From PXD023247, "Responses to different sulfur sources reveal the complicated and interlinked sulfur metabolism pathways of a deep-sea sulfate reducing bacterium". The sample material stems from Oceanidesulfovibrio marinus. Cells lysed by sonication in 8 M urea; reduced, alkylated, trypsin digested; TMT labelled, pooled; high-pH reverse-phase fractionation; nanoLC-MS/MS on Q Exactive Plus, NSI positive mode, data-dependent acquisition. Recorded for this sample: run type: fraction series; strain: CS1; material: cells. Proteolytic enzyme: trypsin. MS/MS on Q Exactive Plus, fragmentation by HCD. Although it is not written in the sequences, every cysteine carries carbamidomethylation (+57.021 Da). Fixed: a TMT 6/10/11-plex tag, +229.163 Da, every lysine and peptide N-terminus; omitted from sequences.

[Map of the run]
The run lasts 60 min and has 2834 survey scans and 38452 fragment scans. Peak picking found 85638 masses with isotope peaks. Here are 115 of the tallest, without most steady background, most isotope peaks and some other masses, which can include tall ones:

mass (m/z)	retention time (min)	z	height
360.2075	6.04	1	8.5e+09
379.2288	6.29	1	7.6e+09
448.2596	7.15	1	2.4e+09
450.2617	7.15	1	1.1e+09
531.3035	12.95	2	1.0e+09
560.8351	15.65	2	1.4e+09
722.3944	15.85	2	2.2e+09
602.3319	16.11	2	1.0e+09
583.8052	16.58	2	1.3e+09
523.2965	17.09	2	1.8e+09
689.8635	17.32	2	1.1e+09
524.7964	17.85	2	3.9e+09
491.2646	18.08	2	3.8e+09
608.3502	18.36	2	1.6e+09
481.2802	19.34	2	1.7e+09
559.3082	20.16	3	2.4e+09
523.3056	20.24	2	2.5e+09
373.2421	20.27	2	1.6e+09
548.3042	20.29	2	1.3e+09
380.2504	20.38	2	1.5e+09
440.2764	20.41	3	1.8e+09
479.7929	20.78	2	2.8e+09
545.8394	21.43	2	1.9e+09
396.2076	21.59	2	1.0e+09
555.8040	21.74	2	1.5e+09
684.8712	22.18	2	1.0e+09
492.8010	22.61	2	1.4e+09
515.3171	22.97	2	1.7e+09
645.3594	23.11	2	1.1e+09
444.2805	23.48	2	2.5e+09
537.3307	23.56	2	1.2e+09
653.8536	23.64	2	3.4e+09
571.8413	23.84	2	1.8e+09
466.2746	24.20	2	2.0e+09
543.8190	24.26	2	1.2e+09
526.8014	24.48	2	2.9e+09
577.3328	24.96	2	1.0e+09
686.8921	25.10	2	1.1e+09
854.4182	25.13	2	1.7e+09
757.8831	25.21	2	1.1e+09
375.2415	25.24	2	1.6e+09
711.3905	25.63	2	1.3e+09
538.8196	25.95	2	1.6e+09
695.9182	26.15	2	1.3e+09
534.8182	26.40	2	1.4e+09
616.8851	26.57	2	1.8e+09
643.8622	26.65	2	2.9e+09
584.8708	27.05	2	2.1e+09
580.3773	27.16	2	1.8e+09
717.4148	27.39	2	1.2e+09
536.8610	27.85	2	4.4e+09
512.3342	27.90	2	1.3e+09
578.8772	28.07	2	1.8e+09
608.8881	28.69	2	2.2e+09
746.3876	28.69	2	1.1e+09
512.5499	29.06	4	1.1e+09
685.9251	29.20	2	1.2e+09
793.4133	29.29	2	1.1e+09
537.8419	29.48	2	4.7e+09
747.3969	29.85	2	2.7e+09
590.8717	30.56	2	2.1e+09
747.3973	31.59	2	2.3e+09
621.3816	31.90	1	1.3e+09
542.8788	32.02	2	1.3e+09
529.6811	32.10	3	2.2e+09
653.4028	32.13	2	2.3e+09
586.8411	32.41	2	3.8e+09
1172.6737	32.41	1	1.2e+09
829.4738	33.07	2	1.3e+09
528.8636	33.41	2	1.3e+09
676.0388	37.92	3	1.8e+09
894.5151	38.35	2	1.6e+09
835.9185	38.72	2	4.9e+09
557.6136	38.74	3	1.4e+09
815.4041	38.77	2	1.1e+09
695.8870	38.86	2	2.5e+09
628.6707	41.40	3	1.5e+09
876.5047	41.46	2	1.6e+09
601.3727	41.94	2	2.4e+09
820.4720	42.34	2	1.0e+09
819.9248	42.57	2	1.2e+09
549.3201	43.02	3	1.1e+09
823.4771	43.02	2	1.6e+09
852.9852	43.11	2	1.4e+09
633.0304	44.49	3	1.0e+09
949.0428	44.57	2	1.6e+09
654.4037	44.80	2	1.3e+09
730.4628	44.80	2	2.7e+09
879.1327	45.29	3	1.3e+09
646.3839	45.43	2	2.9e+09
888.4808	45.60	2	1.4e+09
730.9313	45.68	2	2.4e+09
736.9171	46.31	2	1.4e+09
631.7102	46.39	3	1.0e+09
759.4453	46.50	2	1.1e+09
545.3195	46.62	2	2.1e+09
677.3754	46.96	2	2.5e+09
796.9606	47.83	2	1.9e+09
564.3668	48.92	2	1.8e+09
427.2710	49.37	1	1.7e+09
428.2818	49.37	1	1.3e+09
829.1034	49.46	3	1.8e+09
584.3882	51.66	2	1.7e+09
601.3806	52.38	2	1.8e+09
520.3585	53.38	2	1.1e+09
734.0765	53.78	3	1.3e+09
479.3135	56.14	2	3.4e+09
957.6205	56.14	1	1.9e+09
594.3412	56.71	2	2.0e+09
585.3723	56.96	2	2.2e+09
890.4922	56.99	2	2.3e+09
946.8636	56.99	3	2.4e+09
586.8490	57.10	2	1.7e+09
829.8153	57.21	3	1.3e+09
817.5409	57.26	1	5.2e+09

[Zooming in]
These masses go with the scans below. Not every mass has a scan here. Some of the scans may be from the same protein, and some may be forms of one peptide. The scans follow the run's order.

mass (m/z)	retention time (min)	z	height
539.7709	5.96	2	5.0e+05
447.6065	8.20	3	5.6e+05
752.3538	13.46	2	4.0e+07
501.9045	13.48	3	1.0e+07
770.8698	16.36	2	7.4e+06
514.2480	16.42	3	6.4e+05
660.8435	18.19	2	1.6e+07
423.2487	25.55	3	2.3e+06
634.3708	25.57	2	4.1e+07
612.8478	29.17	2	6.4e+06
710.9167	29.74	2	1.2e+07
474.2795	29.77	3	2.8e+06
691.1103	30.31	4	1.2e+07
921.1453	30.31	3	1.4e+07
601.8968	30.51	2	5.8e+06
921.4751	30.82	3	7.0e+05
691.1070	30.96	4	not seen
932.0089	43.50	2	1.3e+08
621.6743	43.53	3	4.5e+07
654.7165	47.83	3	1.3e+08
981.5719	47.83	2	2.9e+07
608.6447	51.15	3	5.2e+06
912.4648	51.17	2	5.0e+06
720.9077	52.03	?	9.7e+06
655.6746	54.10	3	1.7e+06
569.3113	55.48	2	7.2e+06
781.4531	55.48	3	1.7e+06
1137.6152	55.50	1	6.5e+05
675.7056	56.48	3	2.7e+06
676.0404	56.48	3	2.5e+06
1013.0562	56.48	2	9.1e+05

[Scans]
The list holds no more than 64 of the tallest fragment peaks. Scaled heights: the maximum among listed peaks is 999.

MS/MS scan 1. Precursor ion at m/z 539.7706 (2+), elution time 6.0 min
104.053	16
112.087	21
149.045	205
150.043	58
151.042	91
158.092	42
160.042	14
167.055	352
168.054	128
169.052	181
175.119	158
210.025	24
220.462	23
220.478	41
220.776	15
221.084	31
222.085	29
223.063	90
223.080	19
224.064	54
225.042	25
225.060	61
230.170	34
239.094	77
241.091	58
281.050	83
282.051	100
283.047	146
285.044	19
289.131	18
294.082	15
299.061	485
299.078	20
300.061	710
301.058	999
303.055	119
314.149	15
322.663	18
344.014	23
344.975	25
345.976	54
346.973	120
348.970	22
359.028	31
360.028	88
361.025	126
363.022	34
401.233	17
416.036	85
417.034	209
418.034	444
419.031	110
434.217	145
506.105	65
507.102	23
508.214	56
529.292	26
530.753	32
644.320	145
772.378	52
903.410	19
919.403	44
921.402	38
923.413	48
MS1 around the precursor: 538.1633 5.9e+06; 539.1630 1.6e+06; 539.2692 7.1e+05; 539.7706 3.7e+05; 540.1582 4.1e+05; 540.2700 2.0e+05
Call: GNQDQMR picked at isotope +1
Assignment confidence: tentative
Protein: DNA-directed RNA polymerase subunit beta' (rpoC, A0A6P1ZI03), if the peptide is right
Fragment annotation:
imm. M 104.053
imm. R-17 112.087
y1-17 158.092
y1 175.119
cleaved tag 230.170
y2-17 289.131
b2 401.233
y3 434.217
b3 529.292
precursor-17^2 530.753
b4 644.320
b5 772.378
b6 903.410

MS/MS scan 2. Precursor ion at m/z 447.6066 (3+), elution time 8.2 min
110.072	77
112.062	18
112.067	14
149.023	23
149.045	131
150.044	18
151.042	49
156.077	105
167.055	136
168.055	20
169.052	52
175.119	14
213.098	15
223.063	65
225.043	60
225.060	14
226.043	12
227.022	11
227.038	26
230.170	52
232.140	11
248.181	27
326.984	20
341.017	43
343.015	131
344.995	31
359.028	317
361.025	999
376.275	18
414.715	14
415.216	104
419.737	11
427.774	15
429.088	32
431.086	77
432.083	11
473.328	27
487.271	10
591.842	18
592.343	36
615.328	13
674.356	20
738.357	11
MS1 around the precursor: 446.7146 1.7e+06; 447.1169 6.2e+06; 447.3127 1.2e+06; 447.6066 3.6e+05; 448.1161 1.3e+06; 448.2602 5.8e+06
Call: QEQPRPK
Assignment confidence: tentative
Protein: Transcription termination/antitermination protein NusG (nusG, A0A6P1ZHB7), if the peptide is right
Fragment annotation:
cleaved tag 230.170
y1 376.275
y5^2 427.774
y2 473.328
b2 487.271
b3 615.328

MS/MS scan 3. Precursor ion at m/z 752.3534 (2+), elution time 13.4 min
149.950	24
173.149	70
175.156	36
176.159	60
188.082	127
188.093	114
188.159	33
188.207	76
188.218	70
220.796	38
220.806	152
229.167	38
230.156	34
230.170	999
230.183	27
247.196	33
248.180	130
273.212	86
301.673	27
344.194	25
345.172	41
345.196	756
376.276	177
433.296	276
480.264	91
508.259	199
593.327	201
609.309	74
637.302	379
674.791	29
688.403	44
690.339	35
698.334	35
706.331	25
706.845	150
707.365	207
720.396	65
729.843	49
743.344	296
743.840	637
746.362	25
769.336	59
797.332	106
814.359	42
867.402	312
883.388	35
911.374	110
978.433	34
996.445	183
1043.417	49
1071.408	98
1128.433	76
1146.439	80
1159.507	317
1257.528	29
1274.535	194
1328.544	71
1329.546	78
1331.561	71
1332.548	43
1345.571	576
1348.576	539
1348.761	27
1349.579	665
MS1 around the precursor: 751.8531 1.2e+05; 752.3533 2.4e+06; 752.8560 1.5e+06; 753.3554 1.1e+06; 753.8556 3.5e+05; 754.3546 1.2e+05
Call: DYECNCGK
Assignment confidence: confident
Protein: DNA-directed RNA polymerase subunit beta' (rpoC, A0A6P1ZI03)
Fragment annotation:
cleaved tag 230.170
b1 345.196
y1 376.276
y2 433.296
a2 480.264
b2 508.259
y3 593.327
a3 609.309
b3 637.302
y4-17 690.339
y4 707.365
precursor-18^2 743.344
precursor-17^2 743.840
a4 769.336
b4 797.332
y5 867.402
b5 911.374
y6-18 978.433
y6 996.445
a6 1043.417
b6 1071.408
b7 1128.433
y7 1159.507

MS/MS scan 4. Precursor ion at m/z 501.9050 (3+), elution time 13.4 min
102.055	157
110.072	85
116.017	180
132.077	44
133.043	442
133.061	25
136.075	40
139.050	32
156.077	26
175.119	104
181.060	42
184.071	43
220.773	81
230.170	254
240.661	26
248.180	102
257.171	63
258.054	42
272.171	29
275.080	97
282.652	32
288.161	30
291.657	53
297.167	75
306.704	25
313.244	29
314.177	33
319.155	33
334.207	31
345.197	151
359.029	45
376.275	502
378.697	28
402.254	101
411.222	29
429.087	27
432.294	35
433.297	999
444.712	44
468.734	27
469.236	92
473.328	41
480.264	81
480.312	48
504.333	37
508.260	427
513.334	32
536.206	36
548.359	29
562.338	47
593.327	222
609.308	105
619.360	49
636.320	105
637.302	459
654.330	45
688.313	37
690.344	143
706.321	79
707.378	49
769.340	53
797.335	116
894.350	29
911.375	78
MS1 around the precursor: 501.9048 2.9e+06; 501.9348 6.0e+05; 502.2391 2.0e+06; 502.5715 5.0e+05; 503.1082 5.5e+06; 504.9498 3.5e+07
Same neutral mass as scan 3, at another charge and at about the same time. Recurring here: that scan's b1, b2, b3, b4, b5, y1, y2 and y3.
Call: DYECNCGK
Assignment confidence: confident
Protein: DNA-directed RNA polymerase subunit beta' (rpoC, A0A6P1ZI03)
Fragment annotation:
imm. E 102.055
imm. C(cam) 133.043
imm. Y 136.075
cleaved tag 230.170
int(CN) 275.080
y3^2 297.167
b1 345.197
y1 376.275
y2 433.297
a2 480.264
b2 508.260
y3 593.327
a3 609.308
b3 637.302
y4-17 690.344
a4 769.340
b4 797.335
b5-17 894.350
b5 911.375

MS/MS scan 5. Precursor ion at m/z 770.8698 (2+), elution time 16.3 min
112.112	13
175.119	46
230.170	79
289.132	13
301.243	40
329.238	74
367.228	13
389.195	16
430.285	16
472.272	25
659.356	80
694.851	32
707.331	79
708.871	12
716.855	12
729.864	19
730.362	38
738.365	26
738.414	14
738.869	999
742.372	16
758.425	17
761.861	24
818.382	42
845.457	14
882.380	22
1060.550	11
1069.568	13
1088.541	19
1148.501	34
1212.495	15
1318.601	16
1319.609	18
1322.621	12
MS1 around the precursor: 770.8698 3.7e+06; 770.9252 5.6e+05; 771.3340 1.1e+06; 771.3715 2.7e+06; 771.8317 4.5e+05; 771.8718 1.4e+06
Call: VTNDVSNEM(ox)MR
Assignment confidence: fairly confident
Alternatives: VTNDVSNEMM(ox)R, doubtful
Positional isomers that this scan does not fully resolve.
Protein: DNA-directed RNA polymerase subunit beta' (rpoC, A0A6P1ZI03)
Fragment annotation (top candidate):
y1 175.119
cleaved tag 230.170
y2-17 289.132
a1 301.243
b1 329.238
y3-64 389.195
b2 430.285
b4 659.356
precursor-64^2 738.869
b5 758.425
precursor-18^2 761.861
y7-64 818.382
b6 845.457
y7 882.380
a8 1060.550
b8 1088.541
y10-64 1148.501
y10 1212.495

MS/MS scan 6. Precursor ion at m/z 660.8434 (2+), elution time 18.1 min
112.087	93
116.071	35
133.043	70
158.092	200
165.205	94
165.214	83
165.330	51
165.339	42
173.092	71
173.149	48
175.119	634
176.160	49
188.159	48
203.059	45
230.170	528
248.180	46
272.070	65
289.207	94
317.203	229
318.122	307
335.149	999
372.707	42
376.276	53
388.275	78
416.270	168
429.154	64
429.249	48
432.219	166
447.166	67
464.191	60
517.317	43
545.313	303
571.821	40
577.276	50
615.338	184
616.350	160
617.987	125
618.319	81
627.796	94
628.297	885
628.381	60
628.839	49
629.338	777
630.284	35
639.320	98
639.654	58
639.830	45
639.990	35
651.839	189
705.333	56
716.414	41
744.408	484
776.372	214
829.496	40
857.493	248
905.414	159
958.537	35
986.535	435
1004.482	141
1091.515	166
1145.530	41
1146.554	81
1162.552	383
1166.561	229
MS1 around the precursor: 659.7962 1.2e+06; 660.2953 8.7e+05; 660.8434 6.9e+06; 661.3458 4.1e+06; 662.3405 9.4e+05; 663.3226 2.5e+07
Call: SVEAQIECR
Assignment confidence: confident
Protein: DNA-directed RNA polymerase subunit beta' (rpoC, A0A6P1ZI03)
Fragment annotation:
imm. R-17 112.087
imm. C(cam) 133.043
y1-17 158.092
y1 175.119
cleaved tag 230.170
a1 289.207
b1 317.203
y2-17 318.122
y2 335.149
a2 388.275
b2 416.270
y3-17 447.166
y3 464.191
a3 517.317
b3 545.313
y4 577.276
b4 616.350
precursor-18^2 651.839
y5 705.333
a5 716.414
b5 744.408
y6 776.372
a6 829.496
b6 857.493
y7 905.414
a7 958.537
b7 986.535
y8 1004.482

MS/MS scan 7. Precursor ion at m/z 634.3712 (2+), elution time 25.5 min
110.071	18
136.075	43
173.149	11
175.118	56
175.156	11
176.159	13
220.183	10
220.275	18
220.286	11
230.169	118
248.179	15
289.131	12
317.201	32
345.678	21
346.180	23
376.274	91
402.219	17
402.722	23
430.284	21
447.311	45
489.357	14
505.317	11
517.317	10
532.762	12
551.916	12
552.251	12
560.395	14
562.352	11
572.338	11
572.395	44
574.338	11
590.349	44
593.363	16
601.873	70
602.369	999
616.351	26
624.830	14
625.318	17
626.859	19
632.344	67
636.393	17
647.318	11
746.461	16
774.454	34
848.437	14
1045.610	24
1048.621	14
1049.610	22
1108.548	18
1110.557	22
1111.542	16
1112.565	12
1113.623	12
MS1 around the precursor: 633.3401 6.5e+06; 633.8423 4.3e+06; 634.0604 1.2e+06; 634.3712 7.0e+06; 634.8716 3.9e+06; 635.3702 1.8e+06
Call: SLSDM(ox)IK
Assignment confidence: fairly confident
Protein: DNA-directed RNA polymerase subunit beta' (rpoC, A0A6P1ZI03)
Fragment annotation:
cleaved tag 230.169
b1 317.201
y1 376.274
b2 430.284
y2 489.357
b3 517.317
y3-64 572.395
precursor-64^2 602.369
b4 632.344
y3 636.393
y5-64 774.454

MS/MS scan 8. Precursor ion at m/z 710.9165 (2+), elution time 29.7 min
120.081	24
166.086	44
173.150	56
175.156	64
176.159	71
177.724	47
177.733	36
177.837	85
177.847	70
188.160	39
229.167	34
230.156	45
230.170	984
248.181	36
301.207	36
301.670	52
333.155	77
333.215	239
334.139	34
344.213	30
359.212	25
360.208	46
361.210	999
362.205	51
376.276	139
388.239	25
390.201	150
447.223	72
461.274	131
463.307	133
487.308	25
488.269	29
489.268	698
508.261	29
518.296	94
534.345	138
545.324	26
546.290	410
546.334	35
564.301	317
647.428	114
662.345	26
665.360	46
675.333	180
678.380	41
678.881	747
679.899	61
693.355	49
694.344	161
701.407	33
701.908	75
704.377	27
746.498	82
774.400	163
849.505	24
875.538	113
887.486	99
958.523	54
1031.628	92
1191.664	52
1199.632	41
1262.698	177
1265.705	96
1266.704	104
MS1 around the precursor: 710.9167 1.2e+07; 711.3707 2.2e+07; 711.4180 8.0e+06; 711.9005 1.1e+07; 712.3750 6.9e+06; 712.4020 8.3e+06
Call: CGVEVIASK
Assignment confidence: confident
Protein: DNA-directed RNA polymerase subunit beta' (rpoC, A0A6P1ZI03)
Fragment annotation:
cleaved tag 230.170
a1 362.205
y1 376.276
b1 390.201
b2 447.223
y2 463.307
a3 518.296
y3 534.345
b3 546.290
y4 647.428
b4 675.333
precursor-18^2 701.908
y5 746.498
b5 774.400
y6 875.538
b6 887.486
b7 958.523
y8 1031.628

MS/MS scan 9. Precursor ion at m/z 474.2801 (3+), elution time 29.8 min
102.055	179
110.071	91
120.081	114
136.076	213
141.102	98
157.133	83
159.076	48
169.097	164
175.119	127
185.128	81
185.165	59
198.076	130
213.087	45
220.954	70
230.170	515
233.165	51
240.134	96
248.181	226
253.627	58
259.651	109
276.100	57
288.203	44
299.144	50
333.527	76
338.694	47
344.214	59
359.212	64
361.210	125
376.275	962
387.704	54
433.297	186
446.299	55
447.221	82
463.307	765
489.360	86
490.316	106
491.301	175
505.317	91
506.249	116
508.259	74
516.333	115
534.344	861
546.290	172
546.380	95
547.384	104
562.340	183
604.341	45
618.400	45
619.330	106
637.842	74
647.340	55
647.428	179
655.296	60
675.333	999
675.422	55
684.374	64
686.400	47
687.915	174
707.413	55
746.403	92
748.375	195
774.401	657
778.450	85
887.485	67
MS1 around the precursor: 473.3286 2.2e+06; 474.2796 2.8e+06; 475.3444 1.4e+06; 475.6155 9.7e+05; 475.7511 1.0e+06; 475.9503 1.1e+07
The same neutral mass as scan 8, at another charge and at about the same time. The peaks in common include that scan's b3, b4, b5, b6, y1, y2, y3 and y4.
Call: CGVEVIASK
Assignment confidence: confident
Protein: DNA-directed RNA polymerase subunit beta' (rpoC, A0A6P1ZI03)
Fragment annotation:
imm. E 102.055
int(IA-28) 157.133
int(AS) 159.076
int(IA) 185.128
cleaved tag 230.170
y1 376.275
b2 447.221
y2 463.307
y3-18 516.333
y3 534.344
b3 546.290
a4 647.340
y4 647.428
b4 675.333
a5 746.403
b5 774.401
b6 887.485
Probably mixed in: EM(ox)LEIADK, charge 3, m/z 474.94; its peaks: y2 491.301, b2 506.249, y3 562.340, b3 619.330, y4 675.422, b4 748.375

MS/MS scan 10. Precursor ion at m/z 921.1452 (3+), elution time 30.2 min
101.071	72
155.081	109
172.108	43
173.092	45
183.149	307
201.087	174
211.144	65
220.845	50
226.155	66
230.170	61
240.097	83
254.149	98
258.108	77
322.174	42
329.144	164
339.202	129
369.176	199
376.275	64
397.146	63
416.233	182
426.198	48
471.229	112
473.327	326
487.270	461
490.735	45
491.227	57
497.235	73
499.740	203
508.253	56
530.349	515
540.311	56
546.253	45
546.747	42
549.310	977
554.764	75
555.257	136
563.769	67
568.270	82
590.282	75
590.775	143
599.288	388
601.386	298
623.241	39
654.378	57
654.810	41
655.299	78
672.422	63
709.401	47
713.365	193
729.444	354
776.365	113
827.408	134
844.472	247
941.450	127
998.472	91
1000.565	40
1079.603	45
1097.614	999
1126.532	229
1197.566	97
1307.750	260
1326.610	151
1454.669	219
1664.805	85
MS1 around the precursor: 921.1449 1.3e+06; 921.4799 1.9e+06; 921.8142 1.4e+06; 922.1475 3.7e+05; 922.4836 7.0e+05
Call: ADAPENNGQAEQPIPGVDGAAGPK
Assignment confidence: confident
Protein: Transcription termination/antitermination protein NusG (nusG, A0A6P1ZHB7)
Fragment annotation:
imm. Q 101.071
int(PG) 155.081
int(AE-28) 173.092
int(PI-28) 183.149
int(AE) 201.087
int(PI) 211.144
cleaved tag 230.170
int(EQ-18) 240.097
int(PGV) 254.149
int(EQ) 258.108
int(QAE) 329.144
int(QPI) 339.202
int(PGVD) 369.176
y1 376.275
b2 416.233
int(AEQP) 426.198
y2 473.327
b3 487.270
int(PGVDGA) 497.235
y3 530.349
y10-18^2 540.311
y10^2 549.310
y4 601.386
y12^2 654.378
y5 672.422
y13-18^2 709.401
b5 713.365
y6 729.444
b6 827.408
y7 844.472
b7 941.450
b8 998.472
y9 1000.565
y10-18 1079.603
y10 1097.614
b9 1126.532
b10 1197.566
y12 1307.750
b11 1326.610
b12 1454.669
b14 1664.805

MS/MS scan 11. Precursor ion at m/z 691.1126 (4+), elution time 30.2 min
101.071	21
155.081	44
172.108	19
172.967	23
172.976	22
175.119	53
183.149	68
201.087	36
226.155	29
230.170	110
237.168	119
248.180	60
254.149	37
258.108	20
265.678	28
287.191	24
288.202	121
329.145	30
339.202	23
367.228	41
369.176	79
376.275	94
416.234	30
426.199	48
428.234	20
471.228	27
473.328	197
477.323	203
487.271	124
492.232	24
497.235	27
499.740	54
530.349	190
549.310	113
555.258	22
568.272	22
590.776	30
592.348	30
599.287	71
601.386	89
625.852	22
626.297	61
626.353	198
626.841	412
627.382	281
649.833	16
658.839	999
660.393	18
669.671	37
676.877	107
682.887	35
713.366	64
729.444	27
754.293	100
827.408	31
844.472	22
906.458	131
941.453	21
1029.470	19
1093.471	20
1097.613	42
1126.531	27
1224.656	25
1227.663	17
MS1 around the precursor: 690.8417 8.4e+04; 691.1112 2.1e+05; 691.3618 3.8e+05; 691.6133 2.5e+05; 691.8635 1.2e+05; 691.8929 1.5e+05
The same neutral mass as scan 10, at another charge and at about the same time. Recurring here: that scan's y1, y2, y3, y4, y6, y7, y10 and y10^2.
Call: ADAPENNGQAEQPIPGVDGAAGPK
Assignment confidence: confident
Protein: Transcription termination/antitermination protein NusG (nusG, A0A6P1ZHB7)
Fragment annotation:
imm. Q 101.071
cleaved tag 230.170
y2^2 237.168
int(PGV) 254.149
y3^2 265.678
int(QAE) 329.145
int(QPI) 339.202
int(PGVD) 369.176
y1 376.275
b2 416.234
int(AEQP) 426.199
y2 473.328
b3 487.271
int(PGVDGA) 497.235
y3 530.349
y10^2 549.310
y4 601.386
b5 713.366
y6 729.444
b6 827.408
y7 844.472
b7 941.453
y10 1097.613
b9 1126.531

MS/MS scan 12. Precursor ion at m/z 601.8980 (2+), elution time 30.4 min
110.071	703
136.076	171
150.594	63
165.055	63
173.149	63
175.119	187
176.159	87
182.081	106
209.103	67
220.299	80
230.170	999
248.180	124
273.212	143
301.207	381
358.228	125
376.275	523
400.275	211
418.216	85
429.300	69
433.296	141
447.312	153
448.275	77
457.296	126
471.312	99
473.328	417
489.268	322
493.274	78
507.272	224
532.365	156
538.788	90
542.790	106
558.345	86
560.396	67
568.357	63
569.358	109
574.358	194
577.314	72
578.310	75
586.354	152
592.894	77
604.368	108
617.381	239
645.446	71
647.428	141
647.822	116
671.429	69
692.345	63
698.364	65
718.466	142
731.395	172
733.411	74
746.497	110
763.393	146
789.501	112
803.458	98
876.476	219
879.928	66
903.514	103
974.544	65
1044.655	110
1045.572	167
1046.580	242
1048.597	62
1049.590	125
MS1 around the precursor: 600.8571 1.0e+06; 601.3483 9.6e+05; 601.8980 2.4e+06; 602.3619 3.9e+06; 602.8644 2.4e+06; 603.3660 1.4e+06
Call: AGVTIGVK
Assignment confidence: confident
Protein: DNA-directed RNA polymerase subunit beta' (rpoC, A0A6P1ZI03)
Fragment annotation:
cleaved tag 230.170
a1 273.212
b1 301.207
b2 358.228
y1 376.275
a3 429.300
b3 457.296
y3 532.365
b4 558.345
precursor-18^2 592.894
y4 645.446
b5 671.429
y5 746.497
Probably mixed in: AGLEMPK, charge 2, m/z 602.36; its peaks: b3 471.312, y2 473.328, y3 604.368, b5 731.395, y4 733.411, y6 903.514

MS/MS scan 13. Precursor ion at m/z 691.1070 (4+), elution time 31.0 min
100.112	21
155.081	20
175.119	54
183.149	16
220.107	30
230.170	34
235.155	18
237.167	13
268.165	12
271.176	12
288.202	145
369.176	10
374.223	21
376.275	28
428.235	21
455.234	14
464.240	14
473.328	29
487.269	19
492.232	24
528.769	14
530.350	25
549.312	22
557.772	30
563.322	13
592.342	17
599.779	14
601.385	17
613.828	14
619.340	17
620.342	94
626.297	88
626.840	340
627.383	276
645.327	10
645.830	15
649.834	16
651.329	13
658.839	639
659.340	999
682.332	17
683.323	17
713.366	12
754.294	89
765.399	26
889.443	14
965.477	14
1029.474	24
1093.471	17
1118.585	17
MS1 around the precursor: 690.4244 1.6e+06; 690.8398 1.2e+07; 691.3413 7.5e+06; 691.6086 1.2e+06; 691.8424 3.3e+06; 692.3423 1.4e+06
The same neutral mass as scan 10, at another charge. Shared peaks include scan 10's b3, b5, y1, y2, y3, y4 and y10^2.
Call: ADAPENNGQAEQPIPGVDGAAGPK
Assignment confidence: fairly confident
Protein: Transcription termination/antitermination protein NusG (nusG, A0A6P1ZHB7)
Fragment annotation:
cleaved tag 230.170
y2^2 237.167
y1 376.275
y2 473.328
b3 487.269
y3 530.350
y10^2 549.312
y4 601.385
b5 713.366
Probably mixed in: M(ox)DM(ox)DPLELR, charge 2, m/z 690.84; its peaks: y1 175.119, y2 288.202, b2 492.232, y5 627.383, b4 754.294, y7 889.443, b7 1093.471

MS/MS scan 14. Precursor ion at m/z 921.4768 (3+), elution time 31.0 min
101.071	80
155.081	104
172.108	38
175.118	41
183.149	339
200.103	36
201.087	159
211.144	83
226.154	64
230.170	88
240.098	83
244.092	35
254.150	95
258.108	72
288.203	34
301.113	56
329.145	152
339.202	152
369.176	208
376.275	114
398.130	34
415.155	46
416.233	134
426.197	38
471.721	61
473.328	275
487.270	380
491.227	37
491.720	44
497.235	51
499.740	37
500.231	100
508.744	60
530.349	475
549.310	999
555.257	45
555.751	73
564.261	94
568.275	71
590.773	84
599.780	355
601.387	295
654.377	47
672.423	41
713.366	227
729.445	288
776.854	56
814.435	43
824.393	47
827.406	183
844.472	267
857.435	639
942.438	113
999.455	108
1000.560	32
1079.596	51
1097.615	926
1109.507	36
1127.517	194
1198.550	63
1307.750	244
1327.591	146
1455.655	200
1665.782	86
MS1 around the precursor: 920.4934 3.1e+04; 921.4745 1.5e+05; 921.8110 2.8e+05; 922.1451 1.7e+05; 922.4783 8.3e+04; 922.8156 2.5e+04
Compared with scan 11, this peptide measures about 0.99 Da heavier. The peaks in common include scan 11's y1, y2, y3, y4, y6, y7, y10 and y10^2. Shifted by that mass: that scan's b7 to 942.438, b9 to 1127.517.
Call: ADAPENN(deam)GQAEQPIPGVDGAAGPK
Assignment confidence: confident
Protein: Transcription termination/antitermination protein NusG (nusG, A0A6P1ZHB7)
Fragment annotation:
imm. Q 101.071
int(PG) 155.081
int(QA-28) 172.108
int(PI-28) 183.149
int(QA) 200.103
int(AE) 201.087
int(PI) 211.144
cleaved tag 230.170
int(EQ-18) 240.098
int(EN) 244.092
int(PGV) 254.150
int(EQ) 258.108
int(N(deam)GQ) 301.113
int(QAE) 329.145
int(QPI) 339.202
int(PGVD) 369.176
y1 376.275
int(NN(deam)GQ) 415.155
b2 416.233
int(AEQP) 426.197
y2 473.328
b3 487.270
int(PGVDGA) 497.235
y3 530.349
y10^2 549.310
y4 601.387
y12^2 654.377
y5 672.423
b5 713.366
y6 729.445
b6 827.406
y7 844.472
b7 942.438
b8 999.455
y9 1000.560
y10-18 1079.596
y10 1097.615
b9-18 1109.507
b9 1127.517
b10 1198.550
y12 1307.750
b11 1327.591
b12 1455.655
b14 1665.782

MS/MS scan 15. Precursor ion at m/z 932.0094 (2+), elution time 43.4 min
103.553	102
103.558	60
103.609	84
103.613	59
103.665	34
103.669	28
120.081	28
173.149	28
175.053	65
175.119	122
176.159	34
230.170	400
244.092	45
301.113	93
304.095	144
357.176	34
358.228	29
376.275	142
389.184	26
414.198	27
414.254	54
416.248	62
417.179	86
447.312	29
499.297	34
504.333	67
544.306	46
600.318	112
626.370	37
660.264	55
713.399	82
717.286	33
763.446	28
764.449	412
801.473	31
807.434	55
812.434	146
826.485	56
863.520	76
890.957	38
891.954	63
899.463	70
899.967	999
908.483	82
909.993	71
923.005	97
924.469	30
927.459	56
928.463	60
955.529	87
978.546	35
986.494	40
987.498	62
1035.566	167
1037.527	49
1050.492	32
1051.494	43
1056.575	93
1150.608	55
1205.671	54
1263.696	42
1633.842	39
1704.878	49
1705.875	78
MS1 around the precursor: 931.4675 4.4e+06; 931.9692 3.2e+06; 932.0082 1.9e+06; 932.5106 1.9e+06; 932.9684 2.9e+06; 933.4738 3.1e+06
Call: PSGEIIETPITSSFR
Assignment confidence: confident
Protein: DNA-directed RNA polymerase subunit beta' (rpoC, A0A6P1ZI03)
Fragment annotation:
imm. F 120.081
y1 175.119
cleaved tag 230.170
b2 414.254
b4 600.318
b5 713.399
y7 807.434
b6 826.485
y8 908.483
precursor-18^2 923.005
b7 955.529
y9 1037.527
b8 1056.575
y10 1150.608
y11 1263.696

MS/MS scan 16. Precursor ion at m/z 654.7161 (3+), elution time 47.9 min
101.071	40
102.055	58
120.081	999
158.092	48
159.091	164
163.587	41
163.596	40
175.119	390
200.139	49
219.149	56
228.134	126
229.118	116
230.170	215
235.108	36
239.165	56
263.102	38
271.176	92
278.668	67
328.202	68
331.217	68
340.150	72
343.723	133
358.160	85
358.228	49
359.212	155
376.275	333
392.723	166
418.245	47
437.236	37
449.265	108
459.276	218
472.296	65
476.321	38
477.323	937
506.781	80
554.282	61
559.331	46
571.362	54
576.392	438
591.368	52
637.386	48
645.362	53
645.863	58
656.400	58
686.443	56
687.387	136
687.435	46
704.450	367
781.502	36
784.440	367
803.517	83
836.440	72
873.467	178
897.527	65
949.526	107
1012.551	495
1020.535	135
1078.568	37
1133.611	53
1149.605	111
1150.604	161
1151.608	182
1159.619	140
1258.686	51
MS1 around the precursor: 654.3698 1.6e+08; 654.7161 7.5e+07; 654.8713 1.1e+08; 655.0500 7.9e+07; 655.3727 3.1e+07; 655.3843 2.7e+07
Call: QTPVELDFVQVTK
Assignment confidence: confident
Protein: Transcription termination/antitermination protein NusG (nusG, A0A6P1ZHB7)
Fragment annotation:
imm. Q 101.071
imm. E 102.055
imm. F 120.081
int(VQ-28) 200.139
int(VQ) 228.134
int(VE) 229.118
cleaved tag 230.170
int(DF-28) 235.108
y2^2 239.165
int(DF) 263.102
int(ELD-18) 340.150
y4-18^2 343.723
int(ELD) 358.160
b1 358.228
y1 376.275
b2 459.276
y2 477.323
int(PVELD) 554.282
y3 576.392
b4-18 637.386
y9-18^2 645.362
y9-17^2 645.863
y4-18 686.443
y4 704.450
b5 784.440
y5 803.517
b6 897.527
b7 1012.551
b8 1159.619
b9 1258.686
Probably mixed in: ELSQWFLR, charge 2, m/z 654.37; its peaks: y1 175.119, b2 472.296, b3 559.331, b4 687.387, y6 836.440, b5 873.467, y7 949.526, b6 1020.535, b7 1133.611

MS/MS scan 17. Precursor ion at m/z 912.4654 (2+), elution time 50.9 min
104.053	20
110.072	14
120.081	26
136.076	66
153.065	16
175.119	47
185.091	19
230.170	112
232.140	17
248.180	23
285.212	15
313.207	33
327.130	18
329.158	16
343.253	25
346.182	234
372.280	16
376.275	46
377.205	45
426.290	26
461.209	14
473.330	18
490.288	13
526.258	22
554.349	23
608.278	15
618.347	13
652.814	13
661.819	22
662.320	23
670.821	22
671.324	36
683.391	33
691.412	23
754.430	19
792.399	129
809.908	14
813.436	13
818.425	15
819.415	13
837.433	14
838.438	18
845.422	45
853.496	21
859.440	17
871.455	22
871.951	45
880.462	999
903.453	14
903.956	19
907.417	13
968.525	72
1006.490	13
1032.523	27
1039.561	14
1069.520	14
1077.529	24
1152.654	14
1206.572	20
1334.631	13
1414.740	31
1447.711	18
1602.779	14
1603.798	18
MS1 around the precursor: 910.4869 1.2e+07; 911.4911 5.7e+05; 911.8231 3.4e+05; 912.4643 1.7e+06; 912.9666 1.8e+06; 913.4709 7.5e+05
Call: M(ox)LQEAVDALFDNGR
Assignment confidence: confident
Protein: DNA-directed RNA polymerase subunit beta' (rpoC, A0A6P1ZI03)
Fragment annotation:
imm. M 104.053
imm. F 120.081
y1 175.119
cleaved tag 230.170
y2 232.140
y3-17 329.158
y3 346.182
b1 377.205
b2-64 426.290
y4 461.209
b2 490.288
b3-64 554.349
y5 608.278
b3 618.347
b4-64 683.391
b5-64 754.430
y7 792.399
b5 818.425
b6-64 853.496
precursor-64^2 880.462
precursor-18^2 903.453
precursor-18^2 isotope 903.956
y8 907.417
b7-64 968.525
y9 1006.490
b7 1032.523
b8-64 1039.561
y10 1077.529
y11 1206.572
y12 1334.631
b11-64 1414.740
y13 1447.711

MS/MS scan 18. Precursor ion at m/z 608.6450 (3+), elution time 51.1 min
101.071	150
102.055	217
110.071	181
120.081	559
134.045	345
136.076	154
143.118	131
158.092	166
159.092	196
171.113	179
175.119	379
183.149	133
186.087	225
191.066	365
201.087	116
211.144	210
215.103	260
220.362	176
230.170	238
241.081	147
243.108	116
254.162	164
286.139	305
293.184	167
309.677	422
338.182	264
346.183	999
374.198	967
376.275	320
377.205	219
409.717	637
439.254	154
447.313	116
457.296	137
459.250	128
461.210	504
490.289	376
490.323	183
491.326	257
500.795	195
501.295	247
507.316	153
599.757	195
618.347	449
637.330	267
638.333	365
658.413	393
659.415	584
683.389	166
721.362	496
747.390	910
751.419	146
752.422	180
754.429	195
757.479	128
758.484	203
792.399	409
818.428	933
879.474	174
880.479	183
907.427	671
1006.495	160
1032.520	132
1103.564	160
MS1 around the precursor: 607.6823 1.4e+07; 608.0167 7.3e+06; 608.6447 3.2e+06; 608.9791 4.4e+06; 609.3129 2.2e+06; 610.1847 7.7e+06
Same neutral mass as scan 17, at another charge and at about the same time. The peaks in common include scan 17's b5, b7, y1, y3, y4, y7, y8 and y9.
Call: M(ox)LQEAVDALFDNGR
Assignment confidence: confident
Protein: DNA-directed RNA polymerase subunit beta' (rpoC, A0A6P1ZI03)
Fragment annotation:
imm. Q 101.071
imm. E 102.055
imm. F 120.081
y1-17 158.092
y1 175.119
cleaved tag 230.170
int(AVD) 286.139
y3 346.183
b1 377.205
y4 461.210
b2 490.289
b3 618.347
b4-64 683.389
y6 721.362
b4 747.390
b5-64 754.429
y7 792.399
b5 818.428
y8 907.427
y9 1006.495
b7 1032.520
b8 1103.564

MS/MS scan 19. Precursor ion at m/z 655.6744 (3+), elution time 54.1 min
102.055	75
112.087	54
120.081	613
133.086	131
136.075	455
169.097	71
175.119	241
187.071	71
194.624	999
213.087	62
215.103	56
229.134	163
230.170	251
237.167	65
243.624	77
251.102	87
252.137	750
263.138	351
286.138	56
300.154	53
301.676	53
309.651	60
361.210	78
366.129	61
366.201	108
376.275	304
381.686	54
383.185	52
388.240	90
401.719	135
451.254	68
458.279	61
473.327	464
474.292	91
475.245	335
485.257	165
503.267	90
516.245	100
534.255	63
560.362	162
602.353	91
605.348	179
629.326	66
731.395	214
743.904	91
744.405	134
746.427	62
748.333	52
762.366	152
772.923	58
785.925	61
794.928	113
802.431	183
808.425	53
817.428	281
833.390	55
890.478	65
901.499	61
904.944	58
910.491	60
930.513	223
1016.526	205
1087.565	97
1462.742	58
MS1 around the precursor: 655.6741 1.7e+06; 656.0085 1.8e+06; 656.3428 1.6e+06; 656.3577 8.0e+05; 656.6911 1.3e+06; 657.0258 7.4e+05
Call: MLQEAVDALFDN(deam)GRR
Assignment confidence: confident
Protein: DNA-directed RNA polymerase subunit beta' (rpoC, A0A6P1ZI03)
Fragment annotation:
imm. E 102.055
imm. R-17 112.087
imm. F 120.081
y1 175.119
int(DA) 187.071
y3^2 194.624
int(VD) 215.103
cleaved tag 230.170
y4-17^2 243.624
y4^2 252.137
int(AVD) 286.138
int(EAV) 300.154
y5^2 309.651
b1 361.210
y6^2 383.185
y3 388.240
b2 474.292
y8^2 475.245
y4-18 485.257
y4 503.267
b3 602.353
b4 731.395
y6-17 748.333
b5 802.431
b6 901.499
b7 1016.526
b8 1087.565
b11 1462.742

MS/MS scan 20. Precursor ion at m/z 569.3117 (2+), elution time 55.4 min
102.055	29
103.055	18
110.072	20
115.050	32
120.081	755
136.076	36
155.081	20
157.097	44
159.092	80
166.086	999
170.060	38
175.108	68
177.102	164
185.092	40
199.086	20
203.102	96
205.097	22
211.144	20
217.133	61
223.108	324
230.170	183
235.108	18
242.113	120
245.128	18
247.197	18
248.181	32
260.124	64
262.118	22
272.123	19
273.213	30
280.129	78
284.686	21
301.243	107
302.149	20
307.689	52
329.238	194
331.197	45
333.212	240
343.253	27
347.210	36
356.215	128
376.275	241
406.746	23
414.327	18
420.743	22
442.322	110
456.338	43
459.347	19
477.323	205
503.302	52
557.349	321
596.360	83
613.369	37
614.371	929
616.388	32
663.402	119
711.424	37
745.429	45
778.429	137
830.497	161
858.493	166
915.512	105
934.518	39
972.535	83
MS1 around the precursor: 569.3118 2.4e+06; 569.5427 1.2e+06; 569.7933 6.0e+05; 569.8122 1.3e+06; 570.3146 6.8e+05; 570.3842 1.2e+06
Call: VIDGPFGGF
Assignment confidence: confident
Protein: Transcription termination/antitermination protein NusG (nusG, A0A6P1ZHB7)
Fragment annotation:
int(GG) 115.050
imm. F 120.081
int(GP) 155.081
y1 166.086
y2-18 205.097
int(PF-28) 217.133
y2 223.108
cleaved tag 230.170
int(PF) 245.128
y3-18 262.118
y3 280.129
a1 301.243
int(GPF) 302.149
b1 329.238
a2 414.327
b2 442.322
b3 557.349
b4-18 596.360
b4 614.371
b5 711.424
a6 830.497
b6 858.493
b7 915.512
b8 972.535

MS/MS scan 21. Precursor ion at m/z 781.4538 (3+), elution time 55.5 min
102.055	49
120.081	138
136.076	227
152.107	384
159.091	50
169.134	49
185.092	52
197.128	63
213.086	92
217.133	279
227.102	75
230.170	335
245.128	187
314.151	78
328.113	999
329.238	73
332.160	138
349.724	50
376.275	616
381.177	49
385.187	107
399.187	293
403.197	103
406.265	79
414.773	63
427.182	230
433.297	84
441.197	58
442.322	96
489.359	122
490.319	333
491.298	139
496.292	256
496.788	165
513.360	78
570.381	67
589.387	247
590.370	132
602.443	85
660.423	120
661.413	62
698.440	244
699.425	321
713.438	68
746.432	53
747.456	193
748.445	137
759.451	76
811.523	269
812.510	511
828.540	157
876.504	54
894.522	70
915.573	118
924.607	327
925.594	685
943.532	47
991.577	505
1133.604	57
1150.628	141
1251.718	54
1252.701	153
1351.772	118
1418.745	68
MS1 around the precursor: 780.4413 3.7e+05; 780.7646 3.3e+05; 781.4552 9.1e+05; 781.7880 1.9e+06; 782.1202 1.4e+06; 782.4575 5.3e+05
Call: VIAGQLLPDDVPFSAVNK picked at isotope +1
Assignment confidence: doubtful
Alternatives: VIAGQ(deam)LLPDDVPFSAVNK, doubtful
The extra dalton could be deamidation or an isotope peak.
Protein: DNA-directed RNA polymerase subunit beta' (rpoC, A0A6P1ZI03), if the peptide is right
Fragment annotation (top candidate):
imm. F 120.081
cleaved tag 230.170
int(PFS-18) 314.151
int(PDD) 328.113
b1 329.238
int(PFS) 332.160
y1 376.275
int(PFSA) 403.197
int(PDDV) 427.182
int(LPDD) 441.197
b2 442.322
y2 490.319
y7^2 496.292
b3 513.360
b4 570.381
y3 589.387
y4 660.423
b5 698.440
y5 747.456
b6 811.523
y6 894.522
b7 924.607
y7 991.577
b10 1251.718

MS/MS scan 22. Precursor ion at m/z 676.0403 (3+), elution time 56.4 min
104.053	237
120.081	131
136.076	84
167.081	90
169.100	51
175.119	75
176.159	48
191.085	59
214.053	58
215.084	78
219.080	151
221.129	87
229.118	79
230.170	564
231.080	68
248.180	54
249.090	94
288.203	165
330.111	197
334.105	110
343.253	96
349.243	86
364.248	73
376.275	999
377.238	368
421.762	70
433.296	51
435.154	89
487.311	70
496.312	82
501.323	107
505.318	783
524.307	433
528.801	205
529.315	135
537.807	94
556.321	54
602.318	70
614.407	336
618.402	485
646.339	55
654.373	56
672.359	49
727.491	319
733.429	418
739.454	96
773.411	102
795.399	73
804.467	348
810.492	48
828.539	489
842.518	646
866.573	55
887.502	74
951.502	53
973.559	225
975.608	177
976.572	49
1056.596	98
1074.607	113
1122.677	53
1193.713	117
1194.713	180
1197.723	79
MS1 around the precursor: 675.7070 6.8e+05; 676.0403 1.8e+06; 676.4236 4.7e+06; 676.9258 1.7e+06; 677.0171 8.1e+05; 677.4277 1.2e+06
Call: IGTLLDMTM(ox)ADLEK picked at isotope +1
Assignment confidence: confident
Protein: DNA-directed RNA polymerase subunit beta' (rpoC, A0A6P1ZI03)
Fragment annotation:
imm. M 104.053
int(M(ox)A-28) 191.085
int(M(ox)A) 219.080
int(LD) 229.118
cleaved tag 230.170
int(TM(ox)-18) 231.080
int(TM(ox)) 249.090
int(M(ox)AD) 334.105
b1 343.253
y1 376.275
int(TM(ox)AD) 435.154
y2-18 487.311
b3 501.323
y2 505.318
b4 614.407
y3 618.402
precursor-64^3 654.373
b5 727.491
y4 733.429
y5 804.467
b6 842.518
y6-64 887.502
y6 951.502
b7 973.559
b8-18 1056.596
b8 1074.607

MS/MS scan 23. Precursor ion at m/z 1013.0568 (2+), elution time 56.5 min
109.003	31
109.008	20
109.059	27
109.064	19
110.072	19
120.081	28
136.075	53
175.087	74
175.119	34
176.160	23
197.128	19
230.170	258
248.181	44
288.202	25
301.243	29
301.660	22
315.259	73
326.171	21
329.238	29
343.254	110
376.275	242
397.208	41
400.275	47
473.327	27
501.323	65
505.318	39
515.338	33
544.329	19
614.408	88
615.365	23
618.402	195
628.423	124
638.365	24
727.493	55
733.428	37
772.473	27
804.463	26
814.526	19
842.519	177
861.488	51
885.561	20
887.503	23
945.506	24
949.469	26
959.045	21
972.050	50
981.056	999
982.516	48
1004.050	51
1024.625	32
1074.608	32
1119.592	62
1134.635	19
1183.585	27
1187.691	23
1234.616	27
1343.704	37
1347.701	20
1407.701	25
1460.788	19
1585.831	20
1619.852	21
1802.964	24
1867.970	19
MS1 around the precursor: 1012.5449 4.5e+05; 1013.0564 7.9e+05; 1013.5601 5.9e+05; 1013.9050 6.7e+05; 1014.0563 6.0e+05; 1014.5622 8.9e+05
Call: IGTLLDMTM(ox)ADLEK
Assignment confidence: fairly confident
Alternatives: IGTLLDM(ox)TMADLEK, doubtful
Positional isomers that this scan does not fully resolve.
Protein: DNA-directed RNA polymerase subunit beta' (rpoC, A0A6P1ZI03)
Fragment annotation (top candidate):
cleaved tag 230.170
a1 315.259
b1 343.254
y1 376.275
b2 400.275
a3 473.327
b3 501.323
y2 505.318
b4 614.408
y3 618.402
b5 727.493
y4 733.428
y5 804.463
a6 814.526
b6 842.519
y6-64 887.503
precursor-64^2 981.056
precursor-18^2 1004.050
b8 1074.608
y8-64 1119.592
y8 1183.585
y9-64 1234.616
b11-64 1343.704
y10-64 1347.701
b11 1407.701
y11-64 1460.788
b13-64 1585.831

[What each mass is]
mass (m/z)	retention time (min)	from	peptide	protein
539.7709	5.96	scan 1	GNQDQMR picked at isotope +1 (uncertain)	rpoC, if the peptide is right
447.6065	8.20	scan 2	QEQPRPK (uncertain)	nusG, if the peptide is right
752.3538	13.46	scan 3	DYECNCGK	rpoC
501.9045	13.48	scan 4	DYECNCGK	rpoC
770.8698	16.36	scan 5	VTNDVSNEM(ox)MR (site uncertain)	rpoC
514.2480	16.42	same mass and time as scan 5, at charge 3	VTNDVSNEM(ox)MR (site uncertain)	rpoC
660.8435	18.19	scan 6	SVEAQIECR	rpoC
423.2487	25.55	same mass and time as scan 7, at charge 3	SLSDM(ox)IK	rpoC
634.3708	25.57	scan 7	SLSDM(ox)IK	rpoC
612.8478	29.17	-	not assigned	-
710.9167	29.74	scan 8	CGVEVIASK	rpoC
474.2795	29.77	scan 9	CGVEVIASK	rpoC
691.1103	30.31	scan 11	ADAPENNGQAEQPIPGVDGAAGPK	nusG
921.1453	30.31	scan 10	ADAPENNGQAEQPIPGVDGAAGPK	nusG
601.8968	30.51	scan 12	AGVTIGVK	rpoC
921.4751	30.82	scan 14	ADAPENN(deam)GQAEQPIPGVDGAAGPK	nusG
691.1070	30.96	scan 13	ADAPENNGQAEQPIPGVDGAAGPK	nusG
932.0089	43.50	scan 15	PSGEIIETPITSSFR	rpoC
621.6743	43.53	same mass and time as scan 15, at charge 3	PSGEIIETPITSSFR	rpoC
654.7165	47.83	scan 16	QTPVELDFVQVTK	nusG
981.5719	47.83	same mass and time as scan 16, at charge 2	QTPVELDFVQVTK	nusG
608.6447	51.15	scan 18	M(ox)LQEAVDALFDNGR	rpoC
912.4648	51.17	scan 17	M(ox)LQEAVDALFDNGR	rpoC
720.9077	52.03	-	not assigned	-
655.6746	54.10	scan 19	MLQEAVDALFDN(deam)GRR	rpoC
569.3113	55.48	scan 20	VIDGPFGGF	nusG
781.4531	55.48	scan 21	VIAGQLLPDDVPFSAVNK picked at isotope +1 (only a guess)	rpoC, if the peptide is right
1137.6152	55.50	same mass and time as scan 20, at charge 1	VIDGPFGGF	nusG
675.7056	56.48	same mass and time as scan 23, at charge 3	IGTLLDMTM(ox)ADLEK (site uncertain)	rpoC
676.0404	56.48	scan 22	IGTLLDMTM(ox)ADLEK picked at isotope +1	rpoC
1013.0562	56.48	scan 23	IGTLLDMTM(ox)ADLEK (site uncertain)	rpoC

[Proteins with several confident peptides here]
- Scans 3, 4, 5, 6, 7, 8, 9, 12, 15, 17, 18, 19, 22 and 23: 10 peptides of DNA-directed RNA polymerase subunit beta' (rpoC, A0A6P1ZI03). These scans cover residues 72-79, 93-101, 129-142, 304-318, 332-338, 479-487, 628-635, 682-692 and 744-758 of its 1384 residues. Scans 1 and 21 may belong here too.
- Scans 10, 11, 13, 14, 16 and 20: 3 peptides of Transcription termination/antitermination protein NusG (nusG, A0A6P1ZHB7). These scans cover residues 2-25, 154-162 and 186-198 of its 199 residues. Scan 2 may belong here too.